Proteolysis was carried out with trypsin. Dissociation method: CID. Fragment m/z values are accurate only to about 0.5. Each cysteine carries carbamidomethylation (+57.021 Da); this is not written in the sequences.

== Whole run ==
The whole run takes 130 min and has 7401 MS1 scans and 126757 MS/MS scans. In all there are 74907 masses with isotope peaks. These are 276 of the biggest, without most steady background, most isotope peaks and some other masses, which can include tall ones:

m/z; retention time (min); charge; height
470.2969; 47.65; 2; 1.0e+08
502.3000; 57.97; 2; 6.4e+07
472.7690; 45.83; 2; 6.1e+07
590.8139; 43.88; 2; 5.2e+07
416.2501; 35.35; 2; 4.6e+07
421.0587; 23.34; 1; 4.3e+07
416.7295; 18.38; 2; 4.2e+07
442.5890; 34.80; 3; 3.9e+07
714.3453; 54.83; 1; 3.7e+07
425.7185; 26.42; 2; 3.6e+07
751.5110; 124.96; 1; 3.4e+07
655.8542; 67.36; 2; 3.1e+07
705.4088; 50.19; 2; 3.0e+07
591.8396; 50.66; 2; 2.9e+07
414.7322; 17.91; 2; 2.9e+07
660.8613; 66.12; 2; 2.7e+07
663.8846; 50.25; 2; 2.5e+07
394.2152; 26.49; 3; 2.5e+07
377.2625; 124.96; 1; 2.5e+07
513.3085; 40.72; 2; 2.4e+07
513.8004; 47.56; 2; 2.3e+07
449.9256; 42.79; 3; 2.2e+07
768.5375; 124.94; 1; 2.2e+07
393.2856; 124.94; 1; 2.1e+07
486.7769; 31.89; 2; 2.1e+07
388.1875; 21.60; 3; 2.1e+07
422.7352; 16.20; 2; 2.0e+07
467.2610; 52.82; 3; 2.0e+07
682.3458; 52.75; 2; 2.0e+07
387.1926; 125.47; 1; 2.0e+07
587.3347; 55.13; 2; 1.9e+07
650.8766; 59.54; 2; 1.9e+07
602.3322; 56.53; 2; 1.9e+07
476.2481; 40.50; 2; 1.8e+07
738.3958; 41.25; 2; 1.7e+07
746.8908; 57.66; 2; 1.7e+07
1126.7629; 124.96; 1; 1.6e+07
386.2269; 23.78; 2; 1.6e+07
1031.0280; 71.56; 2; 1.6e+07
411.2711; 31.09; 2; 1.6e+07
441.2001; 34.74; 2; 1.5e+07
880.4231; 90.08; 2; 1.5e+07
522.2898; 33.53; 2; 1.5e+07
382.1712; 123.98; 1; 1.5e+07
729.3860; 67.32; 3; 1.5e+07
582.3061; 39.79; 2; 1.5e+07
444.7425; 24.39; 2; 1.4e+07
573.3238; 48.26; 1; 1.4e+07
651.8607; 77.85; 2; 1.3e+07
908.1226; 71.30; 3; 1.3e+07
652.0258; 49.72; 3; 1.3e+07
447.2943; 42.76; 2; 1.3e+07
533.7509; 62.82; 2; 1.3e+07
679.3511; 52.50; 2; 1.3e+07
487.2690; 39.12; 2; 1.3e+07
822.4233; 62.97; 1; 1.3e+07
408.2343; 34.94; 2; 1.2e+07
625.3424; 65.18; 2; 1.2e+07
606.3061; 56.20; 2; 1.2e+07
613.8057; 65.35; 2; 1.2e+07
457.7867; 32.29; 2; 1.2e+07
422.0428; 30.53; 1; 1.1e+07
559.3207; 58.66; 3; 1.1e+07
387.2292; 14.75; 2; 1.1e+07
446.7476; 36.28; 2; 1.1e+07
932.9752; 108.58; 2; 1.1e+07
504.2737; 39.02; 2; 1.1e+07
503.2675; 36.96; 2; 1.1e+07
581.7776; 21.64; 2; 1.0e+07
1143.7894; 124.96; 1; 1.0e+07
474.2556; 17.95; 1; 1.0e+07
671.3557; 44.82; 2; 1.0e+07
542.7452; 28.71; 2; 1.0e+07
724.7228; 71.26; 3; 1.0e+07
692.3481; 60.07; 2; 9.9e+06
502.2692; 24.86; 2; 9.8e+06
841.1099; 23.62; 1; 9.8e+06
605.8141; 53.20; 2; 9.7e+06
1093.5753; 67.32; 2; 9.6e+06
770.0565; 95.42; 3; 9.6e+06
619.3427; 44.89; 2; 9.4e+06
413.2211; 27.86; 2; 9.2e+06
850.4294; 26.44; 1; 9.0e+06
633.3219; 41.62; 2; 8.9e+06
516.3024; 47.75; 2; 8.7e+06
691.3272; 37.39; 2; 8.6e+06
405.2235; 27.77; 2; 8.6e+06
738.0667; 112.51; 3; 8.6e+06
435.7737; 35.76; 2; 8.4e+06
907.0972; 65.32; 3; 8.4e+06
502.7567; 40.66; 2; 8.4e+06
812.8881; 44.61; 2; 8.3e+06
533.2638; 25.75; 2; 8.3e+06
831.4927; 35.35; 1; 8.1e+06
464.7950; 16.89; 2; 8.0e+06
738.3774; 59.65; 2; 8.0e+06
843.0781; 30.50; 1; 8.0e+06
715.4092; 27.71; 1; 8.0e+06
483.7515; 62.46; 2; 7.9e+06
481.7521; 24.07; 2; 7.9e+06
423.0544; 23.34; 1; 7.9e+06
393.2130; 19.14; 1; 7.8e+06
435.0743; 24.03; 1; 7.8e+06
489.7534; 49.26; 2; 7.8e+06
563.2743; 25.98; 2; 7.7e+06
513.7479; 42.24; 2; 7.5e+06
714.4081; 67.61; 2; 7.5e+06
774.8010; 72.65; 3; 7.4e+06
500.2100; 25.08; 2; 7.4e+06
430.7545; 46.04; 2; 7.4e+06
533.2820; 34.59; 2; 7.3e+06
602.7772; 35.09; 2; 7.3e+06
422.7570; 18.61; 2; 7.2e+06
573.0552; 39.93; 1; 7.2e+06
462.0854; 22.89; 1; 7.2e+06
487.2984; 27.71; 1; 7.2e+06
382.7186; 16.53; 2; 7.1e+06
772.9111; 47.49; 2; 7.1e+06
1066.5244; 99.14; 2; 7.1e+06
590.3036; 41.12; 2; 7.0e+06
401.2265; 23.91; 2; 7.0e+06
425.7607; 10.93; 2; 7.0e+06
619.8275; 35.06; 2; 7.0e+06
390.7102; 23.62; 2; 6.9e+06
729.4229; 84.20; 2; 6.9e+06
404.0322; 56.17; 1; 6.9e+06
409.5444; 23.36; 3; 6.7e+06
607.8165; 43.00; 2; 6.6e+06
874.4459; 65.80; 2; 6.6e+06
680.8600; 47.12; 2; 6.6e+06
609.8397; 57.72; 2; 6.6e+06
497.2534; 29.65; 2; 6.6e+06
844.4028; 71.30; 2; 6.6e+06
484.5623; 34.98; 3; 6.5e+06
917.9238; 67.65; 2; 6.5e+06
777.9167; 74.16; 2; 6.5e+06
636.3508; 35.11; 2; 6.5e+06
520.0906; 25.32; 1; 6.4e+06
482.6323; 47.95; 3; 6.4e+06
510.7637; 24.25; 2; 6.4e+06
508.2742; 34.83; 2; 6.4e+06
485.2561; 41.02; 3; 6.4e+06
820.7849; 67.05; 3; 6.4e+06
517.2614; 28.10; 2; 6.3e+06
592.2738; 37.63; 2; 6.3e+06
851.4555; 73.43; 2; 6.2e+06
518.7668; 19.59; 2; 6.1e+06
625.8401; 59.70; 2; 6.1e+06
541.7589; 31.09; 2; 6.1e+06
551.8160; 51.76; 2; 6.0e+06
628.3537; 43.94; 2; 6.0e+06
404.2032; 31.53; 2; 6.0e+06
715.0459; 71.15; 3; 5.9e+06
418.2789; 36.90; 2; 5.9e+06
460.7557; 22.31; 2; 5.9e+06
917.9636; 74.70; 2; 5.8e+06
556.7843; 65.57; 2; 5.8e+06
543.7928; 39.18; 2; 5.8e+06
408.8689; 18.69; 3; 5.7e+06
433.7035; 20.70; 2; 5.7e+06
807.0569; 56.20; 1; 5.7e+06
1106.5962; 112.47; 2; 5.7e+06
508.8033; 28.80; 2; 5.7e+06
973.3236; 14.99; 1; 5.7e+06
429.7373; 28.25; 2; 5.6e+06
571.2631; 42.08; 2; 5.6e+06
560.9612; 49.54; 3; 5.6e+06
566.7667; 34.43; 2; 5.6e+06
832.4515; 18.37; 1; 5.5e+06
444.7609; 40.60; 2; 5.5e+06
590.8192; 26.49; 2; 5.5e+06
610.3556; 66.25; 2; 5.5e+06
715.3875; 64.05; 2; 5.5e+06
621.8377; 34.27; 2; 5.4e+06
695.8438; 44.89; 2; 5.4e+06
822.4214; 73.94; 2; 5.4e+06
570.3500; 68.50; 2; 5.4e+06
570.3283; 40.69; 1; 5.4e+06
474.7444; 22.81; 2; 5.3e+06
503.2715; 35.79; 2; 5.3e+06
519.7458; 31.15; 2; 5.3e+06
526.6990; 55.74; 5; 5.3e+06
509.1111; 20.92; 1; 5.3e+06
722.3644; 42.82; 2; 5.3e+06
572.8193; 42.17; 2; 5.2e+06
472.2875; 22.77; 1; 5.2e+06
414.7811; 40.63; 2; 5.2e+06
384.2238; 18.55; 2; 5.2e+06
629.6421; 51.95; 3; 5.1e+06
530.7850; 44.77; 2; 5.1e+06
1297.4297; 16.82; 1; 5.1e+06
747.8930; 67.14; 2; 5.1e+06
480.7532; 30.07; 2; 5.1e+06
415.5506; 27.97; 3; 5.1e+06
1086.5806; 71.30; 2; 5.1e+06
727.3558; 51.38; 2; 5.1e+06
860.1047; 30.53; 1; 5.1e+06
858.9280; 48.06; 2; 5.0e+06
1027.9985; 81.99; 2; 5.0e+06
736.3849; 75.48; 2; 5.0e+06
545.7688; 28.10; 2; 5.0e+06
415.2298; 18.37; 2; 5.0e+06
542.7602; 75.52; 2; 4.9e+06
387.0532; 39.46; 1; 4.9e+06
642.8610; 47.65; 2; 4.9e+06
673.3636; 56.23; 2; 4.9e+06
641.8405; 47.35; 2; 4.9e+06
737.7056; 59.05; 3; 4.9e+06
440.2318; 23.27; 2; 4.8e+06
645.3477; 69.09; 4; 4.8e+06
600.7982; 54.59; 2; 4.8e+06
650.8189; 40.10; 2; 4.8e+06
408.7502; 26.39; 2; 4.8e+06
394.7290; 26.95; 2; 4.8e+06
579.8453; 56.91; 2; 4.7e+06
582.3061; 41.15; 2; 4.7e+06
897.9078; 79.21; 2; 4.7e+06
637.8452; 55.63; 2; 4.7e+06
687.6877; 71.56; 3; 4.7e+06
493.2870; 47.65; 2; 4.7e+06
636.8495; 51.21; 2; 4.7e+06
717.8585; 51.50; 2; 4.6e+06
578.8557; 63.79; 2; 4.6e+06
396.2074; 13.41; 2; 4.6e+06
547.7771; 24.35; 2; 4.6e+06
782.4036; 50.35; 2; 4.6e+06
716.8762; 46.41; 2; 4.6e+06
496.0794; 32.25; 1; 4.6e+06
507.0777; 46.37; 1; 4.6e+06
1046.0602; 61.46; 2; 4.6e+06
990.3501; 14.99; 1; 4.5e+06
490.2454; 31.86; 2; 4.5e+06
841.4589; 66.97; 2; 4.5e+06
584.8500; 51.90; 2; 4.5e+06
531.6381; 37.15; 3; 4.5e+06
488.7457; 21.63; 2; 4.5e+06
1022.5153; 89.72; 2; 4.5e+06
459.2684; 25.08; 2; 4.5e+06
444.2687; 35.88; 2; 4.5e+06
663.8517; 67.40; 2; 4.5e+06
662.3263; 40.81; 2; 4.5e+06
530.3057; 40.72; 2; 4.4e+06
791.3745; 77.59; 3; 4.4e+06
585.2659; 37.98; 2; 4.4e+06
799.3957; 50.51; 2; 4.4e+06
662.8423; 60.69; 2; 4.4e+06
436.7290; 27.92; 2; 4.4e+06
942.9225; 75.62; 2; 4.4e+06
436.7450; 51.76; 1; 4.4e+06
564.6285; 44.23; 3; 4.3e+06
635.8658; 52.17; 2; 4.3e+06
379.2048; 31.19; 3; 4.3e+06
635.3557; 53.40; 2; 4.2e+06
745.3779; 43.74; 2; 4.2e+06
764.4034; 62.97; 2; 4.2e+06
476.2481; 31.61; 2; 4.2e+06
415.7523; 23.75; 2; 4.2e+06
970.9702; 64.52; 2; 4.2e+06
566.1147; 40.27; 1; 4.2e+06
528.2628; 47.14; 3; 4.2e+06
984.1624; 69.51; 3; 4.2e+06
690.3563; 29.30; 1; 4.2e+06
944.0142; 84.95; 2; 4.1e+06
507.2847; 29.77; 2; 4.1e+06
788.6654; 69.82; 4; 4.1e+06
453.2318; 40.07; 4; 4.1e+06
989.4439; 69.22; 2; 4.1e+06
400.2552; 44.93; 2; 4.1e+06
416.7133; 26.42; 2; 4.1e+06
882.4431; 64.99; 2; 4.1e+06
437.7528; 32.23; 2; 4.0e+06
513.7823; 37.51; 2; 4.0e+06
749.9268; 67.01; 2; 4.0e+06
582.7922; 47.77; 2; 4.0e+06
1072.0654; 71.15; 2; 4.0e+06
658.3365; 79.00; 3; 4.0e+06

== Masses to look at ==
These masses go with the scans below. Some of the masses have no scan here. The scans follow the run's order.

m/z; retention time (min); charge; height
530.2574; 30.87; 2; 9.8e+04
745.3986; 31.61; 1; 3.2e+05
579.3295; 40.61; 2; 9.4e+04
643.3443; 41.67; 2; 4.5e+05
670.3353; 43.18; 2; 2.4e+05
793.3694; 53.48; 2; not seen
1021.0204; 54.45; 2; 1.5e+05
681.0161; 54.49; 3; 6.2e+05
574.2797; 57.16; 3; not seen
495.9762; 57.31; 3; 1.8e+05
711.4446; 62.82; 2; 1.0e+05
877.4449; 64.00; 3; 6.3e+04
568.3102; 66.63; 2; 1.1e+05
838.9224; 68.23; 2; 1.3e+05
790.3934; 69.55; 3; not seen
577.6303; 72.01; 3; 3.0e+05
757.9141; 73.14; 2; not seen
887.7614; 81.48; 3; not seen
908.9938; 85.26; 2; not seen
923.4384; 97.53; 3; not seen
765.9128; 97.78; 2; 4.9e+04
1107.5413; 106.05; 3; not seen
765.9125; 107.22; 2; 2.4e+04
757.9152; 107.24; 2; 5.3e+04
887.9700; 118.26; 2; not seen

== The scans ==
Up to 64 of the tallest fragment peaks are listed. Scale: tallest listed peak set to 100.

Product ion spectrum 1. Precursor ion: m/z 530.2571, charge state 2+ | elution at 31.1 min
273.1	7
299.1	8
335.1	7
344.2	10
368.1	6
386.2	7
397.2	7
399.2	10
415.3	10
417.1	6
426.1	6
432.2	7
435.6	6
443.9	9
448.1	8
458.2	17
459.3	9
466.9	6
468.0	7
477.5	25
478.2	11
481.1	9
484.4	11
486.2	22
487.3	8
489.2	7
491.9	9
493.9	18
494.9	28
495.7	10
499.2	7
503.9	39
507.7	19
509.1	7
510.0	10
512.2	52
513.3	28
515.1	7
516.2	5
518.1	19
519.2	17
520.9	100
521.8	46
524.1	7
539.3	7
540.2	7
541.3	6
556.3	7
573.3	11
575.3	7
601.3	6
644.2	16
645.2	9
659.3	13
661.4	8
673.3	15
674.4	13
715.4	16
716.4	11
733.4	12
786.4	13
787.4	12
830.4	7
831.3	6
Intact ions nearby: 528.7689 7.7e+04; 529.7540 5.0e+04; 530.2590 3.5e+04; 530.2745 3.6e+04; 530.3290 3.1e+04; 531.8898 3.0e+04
Fragment annotation:
458.2	y3 +PWR
573.3	y4 +D
644.2	y5 +A
715.4	y6 +A
786.4	y7 +A
273.1	b4
344.2	b5 +A
415.3	b6 +A
601.3	b8 +AD
556.3	y4-NH3
397.2	b6-H2O
486.2	b7 or y10++
520.9	precursor-H2O++
Top candidate: SGGAAAADPWR picked at isotope +1 98%

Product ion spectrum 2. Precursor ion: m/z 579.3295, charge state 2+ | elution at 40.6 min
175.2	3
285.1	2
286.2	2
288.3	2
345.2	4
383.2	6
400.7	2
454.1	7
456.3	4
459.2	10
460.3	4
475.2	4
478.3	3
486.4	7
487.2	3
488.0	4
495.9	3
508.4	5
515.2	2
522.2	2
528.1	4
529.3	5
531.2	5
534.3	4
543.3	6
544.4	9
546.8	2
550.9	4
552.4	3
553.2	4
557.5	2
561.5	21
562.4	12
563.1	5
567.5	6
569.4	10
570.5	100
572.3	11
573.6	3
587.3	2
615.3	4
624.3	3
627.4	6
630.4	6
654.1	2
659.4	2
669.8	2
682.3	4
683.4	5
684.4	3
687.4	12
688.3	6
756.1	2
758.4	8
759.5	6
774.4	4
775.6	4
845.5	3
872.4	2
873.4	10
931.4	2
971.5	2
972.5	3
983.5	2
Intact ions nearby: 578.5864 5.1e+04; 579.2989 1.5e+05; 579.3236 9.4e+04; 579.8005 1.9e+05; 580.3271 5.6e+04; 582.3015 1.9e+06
Fragment annotation:
175.2	y1 +R
288.3	y2 +L
456.3	y4 +PA
543.3	y5 +S
630.4	y6 +S
872.4	y8 +LE
971.5	y9 +V
286.2	b3 +SVV
615.3	b6 +LES
983.5	b10
570.5	precursor-H2O++
Top candidate: SVVLESSPALR 99%

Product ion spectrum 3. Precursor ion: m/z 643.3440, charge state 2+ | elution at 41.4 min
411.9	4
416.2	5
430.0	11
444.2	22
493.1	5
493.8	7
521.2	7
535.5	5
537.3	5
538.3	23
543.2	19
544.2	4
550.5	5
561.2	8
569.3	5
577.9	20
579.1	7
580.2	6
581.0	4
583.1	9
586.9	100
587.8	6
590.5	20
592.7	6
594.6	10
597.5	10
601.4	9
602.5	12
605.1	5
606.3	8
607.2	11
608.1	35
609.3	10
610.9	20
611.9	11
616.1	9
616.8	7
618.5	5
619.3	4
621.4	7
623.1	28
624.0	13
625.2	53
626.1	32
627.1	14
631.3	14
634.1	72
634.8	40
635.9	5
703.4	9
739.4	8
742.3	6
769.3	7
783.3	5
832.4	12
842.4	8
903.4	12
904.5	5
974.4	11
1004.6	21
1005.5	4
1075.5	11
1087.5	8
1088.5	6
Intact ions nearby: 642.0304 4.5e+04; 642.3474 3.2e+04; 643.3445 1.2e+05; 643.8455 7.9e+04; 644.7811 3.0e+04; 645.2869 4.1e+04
Fragment annotation:
444.2	y4
543.2	y5 +V
703.4	y6 +C
832.4	y7 +E
903.4	y8 +A
1004.6	y9 +T
1075.5	y10 +A
538.3	y10++
586.9	y11++ +P
842.4	b8
634.1	precursor-H2O++
544.2	y5 13C
904.5	y8 13C
1005.5	y9 13C
Top candidate: IPATAECVPSIK 99%

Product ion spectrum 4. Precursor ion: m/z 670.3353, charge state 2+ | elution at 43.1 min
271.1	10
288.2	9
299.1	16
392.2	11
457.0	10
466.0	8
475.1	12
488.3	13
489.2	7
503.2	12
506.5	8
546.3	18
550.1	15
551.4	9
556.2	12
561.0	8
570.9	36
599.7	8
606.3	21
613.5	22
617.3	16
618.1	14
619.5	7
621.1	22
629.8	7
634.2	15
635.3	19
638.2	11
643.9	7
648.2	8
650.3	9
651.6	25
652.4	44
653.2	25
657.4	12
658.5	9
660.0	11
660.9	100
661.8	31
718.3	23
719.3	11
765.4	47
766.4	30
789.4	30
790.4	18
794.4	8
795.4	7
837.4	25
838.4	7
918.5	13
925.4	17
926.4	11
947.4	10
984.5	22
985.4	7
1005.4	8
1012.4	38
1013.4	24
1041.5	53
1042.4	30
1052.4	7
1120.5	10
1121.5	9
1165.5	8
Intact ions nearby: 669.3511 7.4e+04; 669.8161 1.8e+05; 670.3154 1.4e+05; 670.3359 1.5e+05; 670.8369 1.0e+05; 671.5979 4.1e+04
Fragment annotation:
546.3	y5
837.4	y7 +YQ
984.5	y8 +F
1041.5	y9 +G
570.9	y10++ +V
606.3	y11++ +A
299.1	b4
503.2	b6 +GF
794.4	b8 +YQ
648.2	b7-H2O
271.1	a4
1052.4	a11
1165.5	a12
660.9	precursor-H2O++
838.4	y7 13C
985.4	y8 13C
1042.4	y9 13C
Top candidate: GAAVGFYQGDNLK 99%

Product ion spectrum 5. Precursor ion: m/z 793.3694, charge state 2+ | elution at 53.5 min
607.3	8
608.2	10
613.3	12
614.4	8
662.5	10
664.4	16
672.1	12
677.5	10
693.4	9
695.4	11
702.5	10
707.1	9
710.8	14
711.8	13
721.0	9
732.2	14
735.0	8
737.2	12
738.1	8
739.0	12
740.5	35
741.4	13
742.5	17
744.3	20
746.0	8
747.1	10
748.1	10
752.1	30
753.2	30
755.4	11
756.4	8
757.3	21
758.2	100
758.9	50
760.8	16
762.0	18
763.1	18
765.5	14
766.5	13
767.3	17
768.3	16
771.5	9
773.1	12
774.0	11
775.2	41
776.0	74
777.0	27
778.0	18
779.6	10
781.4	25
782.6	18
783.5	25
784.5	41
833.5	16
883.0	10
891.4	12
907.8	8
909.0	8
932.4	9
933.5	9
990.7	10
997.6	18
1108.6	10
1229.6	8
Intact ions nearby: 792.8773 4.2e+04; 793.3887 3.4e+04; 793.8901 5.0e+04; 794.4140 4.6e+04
Fragment annotation: nothing assigned
Top candidate: unidentified

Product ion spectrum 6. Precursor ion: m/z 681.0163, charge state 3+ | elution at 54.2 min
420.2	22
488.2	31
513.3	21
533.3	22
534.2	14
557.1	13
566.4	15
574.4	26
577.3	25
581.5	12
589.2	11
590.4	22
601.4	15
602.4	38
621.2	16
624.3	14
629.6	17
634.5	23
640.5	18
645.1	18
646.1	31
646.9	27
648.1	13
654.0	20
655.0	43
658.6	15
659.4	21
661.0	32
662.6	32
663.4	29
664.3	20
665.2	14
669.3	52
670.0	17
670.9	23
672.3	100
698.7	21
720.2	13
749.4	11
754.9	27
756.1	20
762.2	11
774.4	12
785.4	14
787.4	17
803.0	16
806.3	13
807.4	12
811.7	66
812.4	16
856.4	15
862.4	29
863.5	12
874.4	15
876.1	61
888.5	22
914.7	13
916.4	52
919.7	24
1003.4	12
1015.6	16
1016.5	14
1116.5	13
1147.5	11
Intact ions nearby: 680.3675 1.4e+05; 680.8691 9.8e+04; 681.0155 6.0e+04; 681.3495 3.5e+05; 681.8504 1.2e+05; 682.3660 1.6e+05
Fragment annotation:
420.2	y4
533.3	y5 +L
774.4	y7 +QL
888.5	y8 +N
590.4	y10++ +YQ
749.4	b7
862.4	b8 +I
513.3	b9++ +Y
577.3	b10++ +Q
634.5	b11++ +N
754.9	b13++ +QL
811.7	b14++ +L
876.1	b15++ +E
919.7	b16++ +S
602.4	b6-H2O
863.5	b8 13C
Top candidate: NHPSALEIYQNQLLESGK 99%

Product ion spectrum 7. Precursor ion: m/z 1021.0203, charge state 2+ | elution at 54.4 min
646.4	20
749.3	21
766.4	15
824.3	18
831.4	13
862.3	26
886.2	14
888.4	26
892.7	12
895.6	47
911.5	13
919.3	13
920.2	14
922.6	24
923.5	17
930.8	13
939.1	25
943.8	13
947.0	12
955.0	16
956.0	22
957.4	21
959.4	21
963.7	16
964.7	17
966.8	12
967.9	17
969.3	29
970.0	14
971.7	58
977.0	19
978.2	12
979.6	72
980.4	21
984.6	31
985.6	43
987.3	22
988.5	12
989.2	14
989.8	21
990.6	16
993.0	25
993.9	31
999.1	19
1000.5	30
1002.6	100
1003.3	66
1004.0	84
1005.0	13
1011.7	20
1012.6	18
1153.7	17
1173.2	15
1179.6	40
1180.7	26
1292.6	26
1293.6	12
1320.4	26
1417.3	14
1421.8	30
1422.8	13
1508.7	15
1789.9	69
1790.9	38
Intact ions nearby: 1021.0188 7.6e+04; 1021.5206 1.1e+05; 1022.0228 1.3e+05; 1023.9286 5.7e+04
The same neutral mass as scan 6, in a different charge state and at about the same time. Recurring here: that scan's b7, b8 and y8.
Fragment annotation:
646.4	y6
888.4	y8 +NQ
1179.6	y10 +YQ
1292.6	y11 +I
1421.8	y12 +E
1789.9	y16
895.6	y16++
749.3	b7
862.3	b8 +I
1153.7	b10 +YQ
1508.7	b13 +NQL
1180.7	y10 13C
1293.6	y11 13C
1422.8	y12 13C
1790.9	y16 13C
Top candidate: NHPSALEIYQNQLLESGK 99%

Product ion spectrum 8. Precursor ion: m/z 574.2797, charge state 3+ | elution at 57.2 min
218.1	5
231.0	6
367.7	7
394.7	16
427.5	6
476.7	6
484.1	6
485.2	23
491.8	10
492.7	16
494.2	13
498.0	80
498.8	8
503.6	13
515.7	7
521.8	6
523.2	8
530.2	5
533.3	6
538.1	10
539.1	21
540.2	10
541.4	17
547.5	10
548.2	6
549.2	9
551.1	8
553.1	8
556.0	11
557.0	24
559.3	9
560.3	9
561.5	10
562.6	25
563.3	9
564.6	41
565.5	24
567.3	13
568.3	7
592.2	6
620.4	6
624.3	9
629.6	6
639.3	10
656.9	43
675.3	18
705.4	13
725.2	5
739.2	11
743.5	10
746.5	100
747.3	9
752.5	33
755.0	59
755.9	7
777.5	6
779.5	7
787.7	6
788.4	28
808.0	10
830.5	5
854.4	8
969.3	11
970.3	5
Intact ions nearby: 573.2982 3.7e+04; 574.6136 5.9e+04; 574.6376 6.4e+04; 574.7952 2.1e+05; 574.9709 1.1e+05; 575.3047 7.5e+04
Fragment annotation:
218.1	y2 +AK
624.3	y5 +CFV
739.2	y6 +D
854.4	y7 +D
969.3	y8 +D
485.2	y8++
592.2	y10++ +TI
538.1	b4
639.3	b5 +T
491.8	b8++ +IDD
549.2	b9++ +D
629.6	b10++ +C
656.9	y11-H2O++
620.4	b10-H2O++
743.5	b12-H2O++
752.5	b6 or b12++
970.3	y8 13C
Top candidate: KYVFTIDDDCFVAK 99%

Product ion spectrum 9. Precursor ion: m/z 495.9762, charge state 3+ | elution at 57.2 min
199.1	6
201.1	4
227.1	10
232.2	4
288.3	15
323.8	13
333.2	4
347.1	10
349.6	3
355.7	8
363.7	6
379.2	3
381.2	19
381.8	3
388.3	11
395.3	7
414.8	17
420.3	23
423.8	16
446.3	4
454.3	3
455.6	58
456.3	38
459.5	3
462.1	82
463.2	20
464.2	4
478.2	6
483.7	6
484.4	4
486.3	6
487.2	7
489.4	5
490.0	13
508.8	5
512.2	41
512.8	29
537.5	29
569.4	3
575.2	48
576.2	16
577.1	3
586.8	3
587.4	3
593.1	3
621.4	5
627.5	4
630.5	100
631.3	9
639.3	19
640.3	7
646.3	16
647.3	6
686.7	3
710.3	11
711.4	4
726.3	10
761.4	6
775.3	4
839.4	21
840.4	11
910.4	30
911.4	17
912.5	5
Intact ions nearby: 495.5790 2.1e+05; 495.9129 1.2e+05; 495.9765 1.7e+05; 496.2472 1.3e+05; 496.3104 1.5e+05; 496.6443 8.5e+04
Fragment annotation:
232.2	y2 +GR
333.2	y3 +T
446.3	y4 +L
459.5	y8++
508.8	y9++ +V
537.5	y10++ +G
586.8	y11++ +V
630.5	y12++ +S
227.1	b2 +LL
569.4	b6
199.1	a2
490.0	precursor-H2O+++
Top candidate: LLSVGVKPVFLTGR 99%

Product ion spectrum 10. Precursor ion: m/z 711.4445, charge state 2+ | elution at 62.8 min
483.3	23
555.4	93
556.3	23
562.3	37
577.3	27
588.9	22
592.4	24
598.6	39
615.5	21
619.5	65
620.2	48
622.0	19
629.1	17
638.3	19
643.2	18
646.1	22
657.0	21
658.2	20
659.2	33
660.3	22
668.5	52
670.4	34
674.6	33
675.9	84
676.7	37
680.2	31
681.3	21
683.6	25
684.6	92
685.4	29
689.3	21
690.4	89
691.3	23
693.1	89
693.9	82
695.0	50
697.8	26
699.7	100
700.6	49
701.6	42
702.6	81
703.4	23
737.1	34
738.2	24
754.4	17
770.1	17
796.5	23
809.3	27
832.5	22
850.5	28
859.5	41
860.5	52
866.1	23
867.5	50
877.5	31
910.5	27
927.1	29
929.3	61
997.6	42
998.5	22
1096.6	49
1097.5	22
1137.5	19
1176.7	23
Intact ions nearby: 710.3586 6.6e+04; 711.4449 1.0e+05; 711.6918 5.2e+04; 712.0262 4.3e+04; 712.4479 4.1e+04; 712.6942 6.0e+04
Fragment annotation:
555.4	y5
668.5	y6 +L
796.5	y7 +Q
910.5	y8 +N
997.6	y9 +S
1096.6	y10 +V
598.6	y11++ +V
754.4	b7
867.5	b8 +L
1176.7	b11 +PIV
850.5	b8-NH3
702.6	precursor-H2O++
556.3	y5 13C
998.5	y9 13C
1097.5	y10 13C
Top candidate: LLVVSNQLPIVAR 99%

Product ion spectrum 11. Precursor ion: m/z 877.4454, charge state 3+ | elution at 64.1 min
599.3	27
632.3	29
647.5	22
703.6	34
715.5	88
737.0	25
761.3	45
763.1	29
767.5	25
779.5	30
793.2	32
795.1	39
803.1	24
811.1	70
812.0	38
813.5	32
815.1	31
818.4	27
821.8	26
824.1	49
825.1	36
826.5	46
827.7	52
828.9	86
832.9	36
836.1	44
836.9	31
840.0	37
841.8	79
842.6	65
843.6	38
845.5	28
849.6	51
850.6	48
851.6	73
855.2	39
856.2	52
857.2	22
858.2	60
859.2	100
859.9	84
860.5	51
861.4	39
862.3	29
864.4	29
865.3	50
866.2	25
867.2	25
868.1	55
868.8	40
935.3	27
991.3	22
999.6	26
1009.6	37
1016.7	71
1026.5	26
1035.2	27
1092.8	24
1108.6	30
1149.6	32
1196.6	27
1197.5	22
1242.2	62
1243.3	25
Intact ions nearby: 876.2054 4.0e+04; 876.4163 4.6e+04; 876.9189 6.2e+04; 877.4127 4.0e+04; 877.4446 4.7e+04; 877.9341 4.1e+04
Fragment annotation:
632.3	y5
1196.6	y10
647.5	y11++ +P
841.8	y14++ +FEL
999.6	y17++ +AFP
1035.2	y18++ +A
811.1	b14++
859.9	b15++ +P
1197.5	y10 13C
Top candidate: NRYAGAAFPFELPWPPALRADDR 35%; else something else 65%

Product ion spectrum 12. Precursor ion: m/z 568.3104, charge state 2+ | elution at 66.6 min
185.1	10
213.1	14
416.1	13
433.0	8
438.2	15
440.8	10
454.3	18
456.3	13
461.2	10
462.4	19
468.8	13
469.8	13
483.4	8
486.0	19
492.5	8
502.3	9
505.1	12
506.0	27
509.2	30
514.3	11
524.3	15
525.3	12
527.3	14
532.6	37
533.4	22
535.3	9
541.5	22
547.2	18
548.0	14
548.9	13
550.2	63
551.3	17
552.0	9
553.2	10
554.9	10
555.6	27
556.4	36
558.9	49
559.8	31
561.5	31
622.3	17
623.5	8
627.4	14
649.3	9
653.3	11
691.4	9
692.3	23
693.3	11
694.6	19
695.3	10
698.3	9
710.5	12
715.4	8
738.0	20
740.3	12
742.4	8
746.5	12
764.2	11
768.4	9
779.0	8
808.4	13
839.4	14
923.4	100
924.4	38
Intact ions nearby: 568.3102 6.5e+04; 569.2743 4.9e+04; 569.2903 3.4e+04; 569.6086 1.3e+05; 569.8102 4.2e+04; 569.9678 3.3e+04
Fragment annotation:
438.2	y4
509.2	y5 +A
622.3	y6 +L
808.4	y7 +W
923.4	y8 +D
462.4	y8++
213.1	b2 +IV
514.3	b4 +DW
627.4	b5 +L
698.3	b6 +A
185.1	a2
558.9	precursor-H2O++
623.5	y6 13C
924.4	y8 13C
Top candidate: IVDWLAGSFK 99%

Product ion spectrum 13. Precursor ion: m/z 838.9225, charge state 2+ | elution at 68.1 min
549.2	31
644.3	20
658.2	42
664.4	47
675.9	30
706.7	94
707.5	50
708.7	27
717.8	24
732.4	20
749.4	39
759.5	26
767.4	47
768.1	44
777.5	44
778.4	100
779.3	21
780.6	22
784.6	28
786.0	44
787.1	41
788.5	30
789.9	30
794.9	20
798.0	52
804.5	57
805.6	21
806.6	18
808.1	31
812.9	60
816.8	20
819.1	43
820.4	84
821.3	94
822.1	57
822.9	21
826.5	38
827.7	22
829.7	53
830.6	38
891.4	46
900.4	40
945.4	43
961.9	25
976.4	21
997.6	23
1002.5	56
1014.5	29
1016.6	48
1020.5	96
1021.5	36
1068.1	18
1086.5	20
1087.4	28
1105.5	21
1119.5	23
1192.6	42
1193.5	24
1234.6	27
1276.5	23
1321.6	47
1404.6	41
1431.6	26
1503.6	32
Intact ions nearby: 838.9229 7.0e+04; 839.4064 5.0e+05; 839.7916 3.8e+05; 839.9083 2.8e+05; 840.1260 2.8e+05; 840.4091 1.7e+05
Fragment annotation:
1105.5	y9
1192.6	y10 +S
1431.6	b12
1086.5	b9-H2O
976.4	y8 or b8
1087.4	b9-NH3 or y9-H2O
1193.5	y10 13C
Top candidate: GWQLSEFQQDVIAR 90%

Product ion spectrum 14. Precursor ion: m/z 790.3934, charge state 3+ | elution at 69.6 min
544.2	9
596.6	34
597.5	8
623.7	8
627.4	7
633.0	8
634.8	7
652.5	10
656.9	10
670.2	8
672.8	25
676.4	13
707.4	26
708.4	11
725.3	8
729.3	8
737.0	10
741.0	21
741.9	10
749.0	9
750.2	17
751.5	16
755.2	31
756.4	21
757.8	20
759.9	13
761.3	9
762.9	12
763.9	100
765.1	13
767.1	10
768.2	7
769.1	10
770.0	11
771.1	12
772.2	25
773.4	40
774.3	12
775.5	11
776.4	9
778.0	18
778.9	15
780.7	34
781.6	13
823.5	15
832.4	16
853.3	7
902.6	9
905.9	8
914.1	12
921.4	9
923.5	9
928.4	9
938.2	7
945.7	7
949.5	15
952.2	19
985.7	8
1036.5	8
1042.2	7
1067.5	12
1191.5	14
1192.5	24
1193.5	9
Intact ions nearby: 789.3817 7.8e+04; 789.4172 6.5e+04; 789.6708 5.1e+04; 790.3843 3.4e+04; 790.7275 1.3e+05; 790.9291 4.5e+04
Fragment annotation: nothing assigned
Top candidate: unidentified

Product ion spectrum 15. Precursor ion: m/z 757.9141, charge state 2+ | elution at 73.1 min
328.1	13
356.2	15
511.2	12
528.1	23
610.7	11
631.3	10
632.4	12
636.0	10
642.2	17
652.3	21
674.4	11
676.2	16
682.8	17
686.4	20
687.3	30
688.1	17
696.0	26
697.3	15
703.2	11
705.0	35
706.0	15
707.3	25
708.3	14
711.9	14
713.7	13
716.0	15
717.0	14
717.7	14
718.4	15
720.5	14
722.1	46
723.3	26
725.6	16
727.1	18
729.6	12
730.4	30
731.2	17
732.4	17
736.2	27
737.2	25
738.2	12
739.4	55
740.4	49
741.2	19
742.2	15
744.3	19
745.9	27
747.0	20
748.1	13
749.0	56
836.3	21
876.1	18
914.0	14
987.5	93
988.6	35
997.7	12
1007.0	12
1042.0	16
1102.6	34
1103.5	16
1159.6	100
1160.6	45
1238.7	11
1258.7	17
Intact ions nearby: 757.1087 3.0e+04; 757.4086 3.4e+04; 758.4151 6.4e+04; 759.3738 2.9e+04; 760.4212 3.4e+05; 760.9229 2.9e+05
Fragment annotation:
987.5	y9
1102.6	y10 +D
1159.6	y11 +G
1258.7	y12 +V
356.2	b4
528.1	b6 +GD
686.4	y6-H2O
511.2	b6-NH3
1238.7	b13-NH3
328.1	a4
749.0	precursor-H2O++
988.6	y9 13C
1103.5	y10 13C
1160.6	y11 13C
Top candidate: AANVGDPDALFLALK 99%

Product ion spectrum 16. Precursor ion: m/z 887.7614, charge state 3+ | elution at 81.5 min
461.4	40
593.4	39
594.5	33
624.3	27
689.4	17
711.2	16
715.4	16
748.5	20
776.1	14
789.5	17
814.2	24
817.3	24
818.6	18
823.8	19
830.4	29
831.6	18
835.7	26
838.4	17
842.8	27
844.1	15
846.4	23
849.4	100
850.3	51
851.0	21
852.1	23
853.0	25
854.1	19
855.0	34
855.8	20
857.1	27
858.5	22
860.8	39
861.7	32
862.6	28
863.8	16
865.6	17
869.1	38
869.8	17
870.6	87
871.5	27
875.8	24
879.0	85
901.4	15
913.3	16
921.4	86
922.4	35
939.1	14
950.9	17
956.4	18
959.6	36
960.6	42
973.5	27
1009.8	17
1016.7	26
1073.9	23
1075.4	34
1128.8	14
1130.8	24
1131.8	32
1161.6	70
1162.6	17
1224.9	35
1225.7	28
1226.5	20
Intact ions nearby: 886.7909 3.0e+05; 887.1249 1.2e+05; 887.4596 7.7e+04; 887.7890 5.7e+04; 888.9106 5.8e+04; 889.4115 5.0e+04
Fragment annotation:
624.3	y5
921.4	y8 +PTV
461.4	y8++
830.4	y14++
1130.8	y21++
715.4	b7
748.5	b15++
814.2	b16++ +M
870.6	b17++ +I
960.6	b19-H2O++
973.5	y18++ or a11
922.4	y8 13C
Top candidate: TSLVNSIATGGYSEDMIPTVGFNMR picked at isotope +1 85%; else something else 15%

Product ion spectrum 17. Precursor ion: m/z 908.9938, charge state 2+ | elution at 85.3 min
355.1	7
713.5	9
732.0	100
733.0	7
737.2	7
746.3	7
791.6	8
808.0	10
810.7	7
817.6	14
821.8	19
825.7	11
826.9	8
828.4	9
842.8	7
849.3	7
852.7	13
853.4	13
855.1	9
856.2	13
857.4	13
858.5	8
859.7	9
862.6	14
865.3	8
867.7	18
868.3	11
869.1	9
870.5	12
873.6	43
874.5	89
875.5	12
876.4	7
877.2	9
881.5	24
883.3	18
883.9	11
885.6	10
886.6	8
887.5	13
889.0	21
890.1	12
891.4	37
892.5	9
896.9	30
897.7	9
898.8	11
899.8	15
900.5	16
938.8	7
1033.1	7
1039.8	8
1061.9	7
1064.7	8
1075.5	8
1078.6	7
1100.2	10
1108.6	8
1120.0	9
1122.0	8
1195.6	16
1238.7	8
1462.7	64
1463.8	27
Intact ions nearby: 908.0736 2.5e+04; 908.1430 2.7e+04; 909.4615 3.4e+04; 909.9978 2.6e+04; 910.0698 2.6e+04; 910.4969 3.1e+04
Fragment annotation:
1108.6	y10
1195.6	y11 +S
1462.7	y14 +PGI
732.0	y14++
852.7	y17++ +AGI
355.1	b4
1238.7	b13
865.3	b10-H2O
1463.8	y14 13C
Top candidate: LAGIPGISSSLLEEFGAR 90%

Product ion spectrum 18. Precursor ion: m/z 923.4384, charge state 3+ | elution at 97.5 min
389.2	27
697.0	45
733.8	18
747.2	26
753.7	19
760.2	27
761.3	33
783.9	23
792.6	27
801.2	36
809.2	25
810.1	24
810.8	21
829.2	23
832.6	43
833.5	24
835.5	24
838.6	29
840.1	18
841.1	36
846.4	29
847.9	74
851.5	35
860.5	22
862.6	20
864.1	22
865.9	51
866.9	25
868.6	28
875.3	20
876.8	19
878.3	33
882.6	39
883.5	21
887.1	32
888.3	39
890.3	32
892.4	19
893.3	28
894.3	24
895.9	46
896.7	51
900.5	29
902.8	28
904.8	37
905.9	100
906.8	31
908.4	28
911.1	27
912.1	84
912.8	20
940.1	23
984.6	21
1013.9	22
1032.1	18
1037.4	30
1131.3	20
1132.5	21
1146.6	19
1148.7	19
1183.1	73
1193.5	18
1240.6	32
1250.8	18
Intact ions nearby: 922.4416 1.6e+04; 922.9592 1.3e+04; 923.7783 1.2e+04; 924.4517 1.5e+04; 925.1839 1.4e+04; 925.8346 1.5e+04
Fragment annotation: nothing assigned
Top candidate: unknown

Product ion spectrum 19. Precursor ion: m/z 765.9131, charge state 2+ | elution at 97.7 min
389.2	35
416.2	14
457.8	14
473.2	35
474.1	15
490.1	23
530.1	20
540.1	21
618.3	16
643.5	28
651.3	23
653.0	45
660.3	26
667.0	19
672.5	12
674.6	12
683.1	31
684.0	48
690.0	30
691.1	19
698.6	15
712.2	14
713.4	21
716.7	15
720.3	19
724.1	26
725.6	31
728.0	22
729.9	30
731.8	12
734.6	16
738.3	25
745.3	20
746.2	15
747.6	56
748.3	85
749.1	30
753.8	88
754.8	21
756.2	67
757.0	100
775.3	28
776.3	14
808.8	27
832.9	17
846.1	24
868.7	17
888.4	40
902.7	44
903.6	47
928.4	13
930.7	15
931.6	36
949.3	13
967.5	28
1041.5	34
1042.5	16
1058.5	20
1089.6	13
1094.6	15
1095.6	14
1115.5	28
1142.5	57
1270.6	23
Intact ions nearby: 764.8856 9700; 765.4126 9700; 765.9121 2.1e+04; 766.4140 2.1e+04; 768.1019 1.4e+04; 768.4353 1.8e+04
Fragment annotation:
389.2	y4
490.1	y5 +T
660.3	y7 +GL
775.3	y8 +D
888.4	y9 +I
1058.5	y11 +GL
1115.5	y12 +G
416.2	b3 +[Acetyl]-M[Oxidation]IL
473.2	b4 +G
928.4	b9
1041.5	b10 +L
1142.5	b11 +T
1270.6	b13 +GA
738.3	b7-H2O
530.1	b5 or y11++
757.0	precursor-H2O++
474.1	b4 13C
776.3	y8 13C
1042.5	b10 13C
Top candidate: [Acetyl]-M[Oxidation]ILGGLIDGLTGANK 99%

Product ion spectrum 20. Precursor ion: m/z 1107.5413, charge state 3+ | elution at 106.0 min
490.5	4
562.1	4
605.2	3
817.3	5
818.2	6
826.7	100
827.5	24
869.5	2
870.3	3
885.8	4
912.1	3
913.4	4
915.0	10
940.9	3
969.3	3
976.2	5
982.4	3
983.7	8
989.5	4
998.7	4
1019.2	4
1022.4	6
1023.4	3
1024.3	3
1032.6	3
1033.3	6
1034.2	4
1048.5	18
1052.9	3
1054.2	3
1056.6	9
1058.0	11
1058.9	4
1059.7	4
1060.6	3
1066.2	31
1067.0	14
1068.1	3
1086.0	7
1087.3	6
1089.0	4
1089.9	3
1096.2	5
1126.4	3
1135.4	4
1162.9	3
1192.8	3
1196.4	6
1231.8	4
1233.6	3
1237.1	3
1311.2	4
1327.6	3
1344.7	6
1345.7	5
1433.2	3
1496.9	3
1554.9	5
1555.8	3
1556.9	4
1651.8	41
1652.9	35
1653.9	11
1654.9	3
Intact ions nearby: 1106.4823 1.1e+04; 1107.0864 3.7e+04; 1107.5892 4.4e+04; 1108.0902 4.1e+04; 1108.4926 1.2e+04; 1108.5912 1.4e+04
Fragment annotation: nothing assigned
Top candidate: not identified

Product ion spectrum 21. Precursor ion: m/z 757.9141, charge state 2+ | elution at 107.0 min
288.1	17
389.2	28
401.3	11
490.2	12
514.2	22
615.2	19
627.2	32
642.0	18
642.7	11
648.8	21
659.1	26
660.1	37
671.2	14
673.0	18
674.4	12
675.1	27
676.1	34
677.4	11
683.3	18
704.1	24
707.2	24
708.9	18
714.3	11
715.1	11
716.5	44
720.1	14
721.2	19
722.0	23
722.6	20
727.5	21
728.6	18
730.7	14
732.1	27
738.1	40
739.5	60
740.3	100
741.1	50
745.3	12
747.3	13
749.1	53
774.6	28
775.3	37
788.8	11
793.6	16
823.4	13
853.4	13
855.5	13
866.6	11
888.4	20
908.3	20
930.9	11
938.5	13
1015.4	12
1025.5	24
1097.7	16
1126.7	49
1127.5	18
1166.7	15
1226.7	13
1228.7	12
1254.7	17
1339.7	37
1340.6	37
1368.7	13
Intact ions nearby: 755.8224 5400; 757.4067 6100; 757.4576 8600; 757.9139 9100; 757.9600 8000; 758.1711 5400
Against scan 19, this peptide measures about 16.00 Da lighter. The peaks in common include scan 19's y4, y5, y7, y8 and y9. Moved by the same mass: that scan's b10 to 1025.5, b11 to 1126.7, b13 to 1254.7.
Fragment annotation:
389.2	y4
490.2	y5 +T
660.1	y7 +GL
775.3	y8 +D
888.4	y9 +I
1228.7	y13
514.2	b5
627.2	b6 +L
740.3	b7 +I
855.5	b8 +D
1025.5	b10 +GL
1126.7	b11 +T
1254.7	b13 +GA
1368.7	b14 +N
749.1	precursor-H2O++
741.1	b7 13C
1127.5	b11 13C
Top candidate: [Acetyl]-MILGGLIDGLTGANK 99%

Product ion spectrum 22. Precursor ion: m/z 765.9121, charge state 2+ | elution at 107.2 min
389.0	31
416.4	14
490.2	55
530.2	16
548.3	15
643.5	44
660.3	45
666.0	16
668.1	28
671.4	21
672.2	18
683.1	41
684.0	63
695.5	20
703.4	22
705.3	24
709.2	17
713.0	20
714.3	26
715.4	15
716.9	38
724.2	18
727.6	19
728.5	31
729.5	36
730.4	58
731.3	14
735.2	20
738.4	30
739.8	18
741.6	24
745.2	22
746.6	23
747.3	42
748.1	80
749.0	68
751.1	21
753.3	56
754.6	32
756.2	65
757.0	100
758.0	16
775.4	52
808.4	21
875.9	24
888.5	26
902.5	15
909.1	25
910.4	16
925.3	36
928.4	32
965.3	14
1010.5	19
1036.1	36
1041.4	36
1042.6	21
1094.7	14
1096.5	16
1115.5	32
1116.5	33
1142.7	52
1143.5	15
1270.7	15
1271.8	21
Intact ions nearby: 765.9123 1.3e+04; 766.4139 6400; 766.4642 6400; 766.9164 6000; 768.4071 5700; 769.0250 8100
Same precursor as scan 19, but 9 min later. Recurring here: that scan's b11, b13, y4, y5, y7, y8, y9 and y12.
Fragment annotation:
389.0	y4
490.2	y5 +T
660.3	y7 +GL
775.4	y8 +D
888.5	y9 +I
1115.5	y12 +GGL
671.4	y14++ +IL
416.4	b3 +[Acetyl]-M[Oxidation]IL
530.2	b5 +GG
643.5	b6 +L
756.2	b7 +I
928.4	b9 +DG
1041.4	b10 +L
1142.7	b11 +T
1270.7	b13 +GA
738.4	b7-H2O
757.0	precursor-H2O++
1143.5	b11 13C
Top candidate: [Acetyl]-M[Oxidation]ILGGLIDGLTGANK 99%

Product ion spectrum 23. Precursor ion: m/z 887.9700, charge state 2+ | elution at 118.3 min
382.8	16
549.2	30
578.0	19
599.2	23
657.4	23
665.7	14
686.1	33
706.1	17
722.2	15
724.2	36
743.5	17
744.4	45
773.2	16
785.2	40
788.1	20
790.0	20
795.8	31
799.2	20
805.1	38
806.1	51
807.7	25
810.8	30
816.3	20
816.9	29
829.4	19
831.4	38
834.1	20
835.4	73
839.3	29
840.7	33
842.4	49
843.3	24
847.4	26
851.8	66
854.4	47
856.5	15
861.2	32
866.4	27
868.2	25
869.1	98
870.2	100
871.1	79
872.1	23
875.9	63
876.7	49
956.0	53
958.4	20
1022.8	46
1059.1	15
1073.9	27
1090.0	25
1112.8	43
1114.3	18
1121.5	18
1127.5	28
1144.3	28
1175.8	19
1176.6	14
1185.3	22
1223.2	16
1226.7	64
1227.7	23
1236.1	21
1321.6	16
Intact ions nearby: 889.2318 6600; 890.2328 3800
Fragment annotation: nothing assigned
Top candidate: unassigned

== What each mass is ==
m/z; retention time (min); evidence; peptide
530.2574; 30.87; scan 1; SGGAAAADPWR picked at isotope +1
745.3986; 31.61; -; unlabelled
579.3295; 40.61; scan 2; SVVLESSPALR
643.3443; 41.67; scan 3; IPATAECVPSIK
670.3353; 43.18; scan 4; GAAVGFYQGDNLK
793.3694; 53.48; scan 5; unlabelled
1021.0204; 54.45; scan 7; NHPSALEIYQNQLLESGK
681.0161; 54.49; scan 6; NHPSALEIYQNQLLESGK
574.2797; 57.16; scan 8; KYVFTIDDDCFVAK
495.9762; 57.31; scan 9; LLSVGVKPVFLTGR
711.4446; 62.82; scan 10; LLVVSNQLPIVAR
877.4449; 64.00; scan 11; NRYAGAAFPFELPWPPALRADDR (only a guess)
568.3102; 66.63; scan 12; IVDWLAGSFK
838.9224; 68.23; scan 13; GWQLSEFQQDVIAR
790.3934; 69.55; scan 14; unlabelled
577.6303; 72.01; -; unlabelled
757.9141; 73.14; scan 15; AANVGDPDALFLALK
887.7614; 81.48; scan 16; TSLVNSIATGGYSEDMIPTVGFNMR picked at isotope +1
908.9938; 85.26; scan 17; LAGIPGISSSLLEEFGAR
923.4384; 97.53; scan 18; unlabelled
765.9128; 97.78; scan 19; [Acetyl]-M[Oxidation]ILGGLIDGLTGANK
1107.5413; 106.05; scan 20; unlabelled
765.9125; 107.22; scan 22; [Acetyl]-M[Oxidation]ILGGLIDGLTGANK
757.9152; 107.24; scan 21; [Acetyl]-MILGGLIDGLTGANK
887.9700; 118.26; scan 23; unlabelled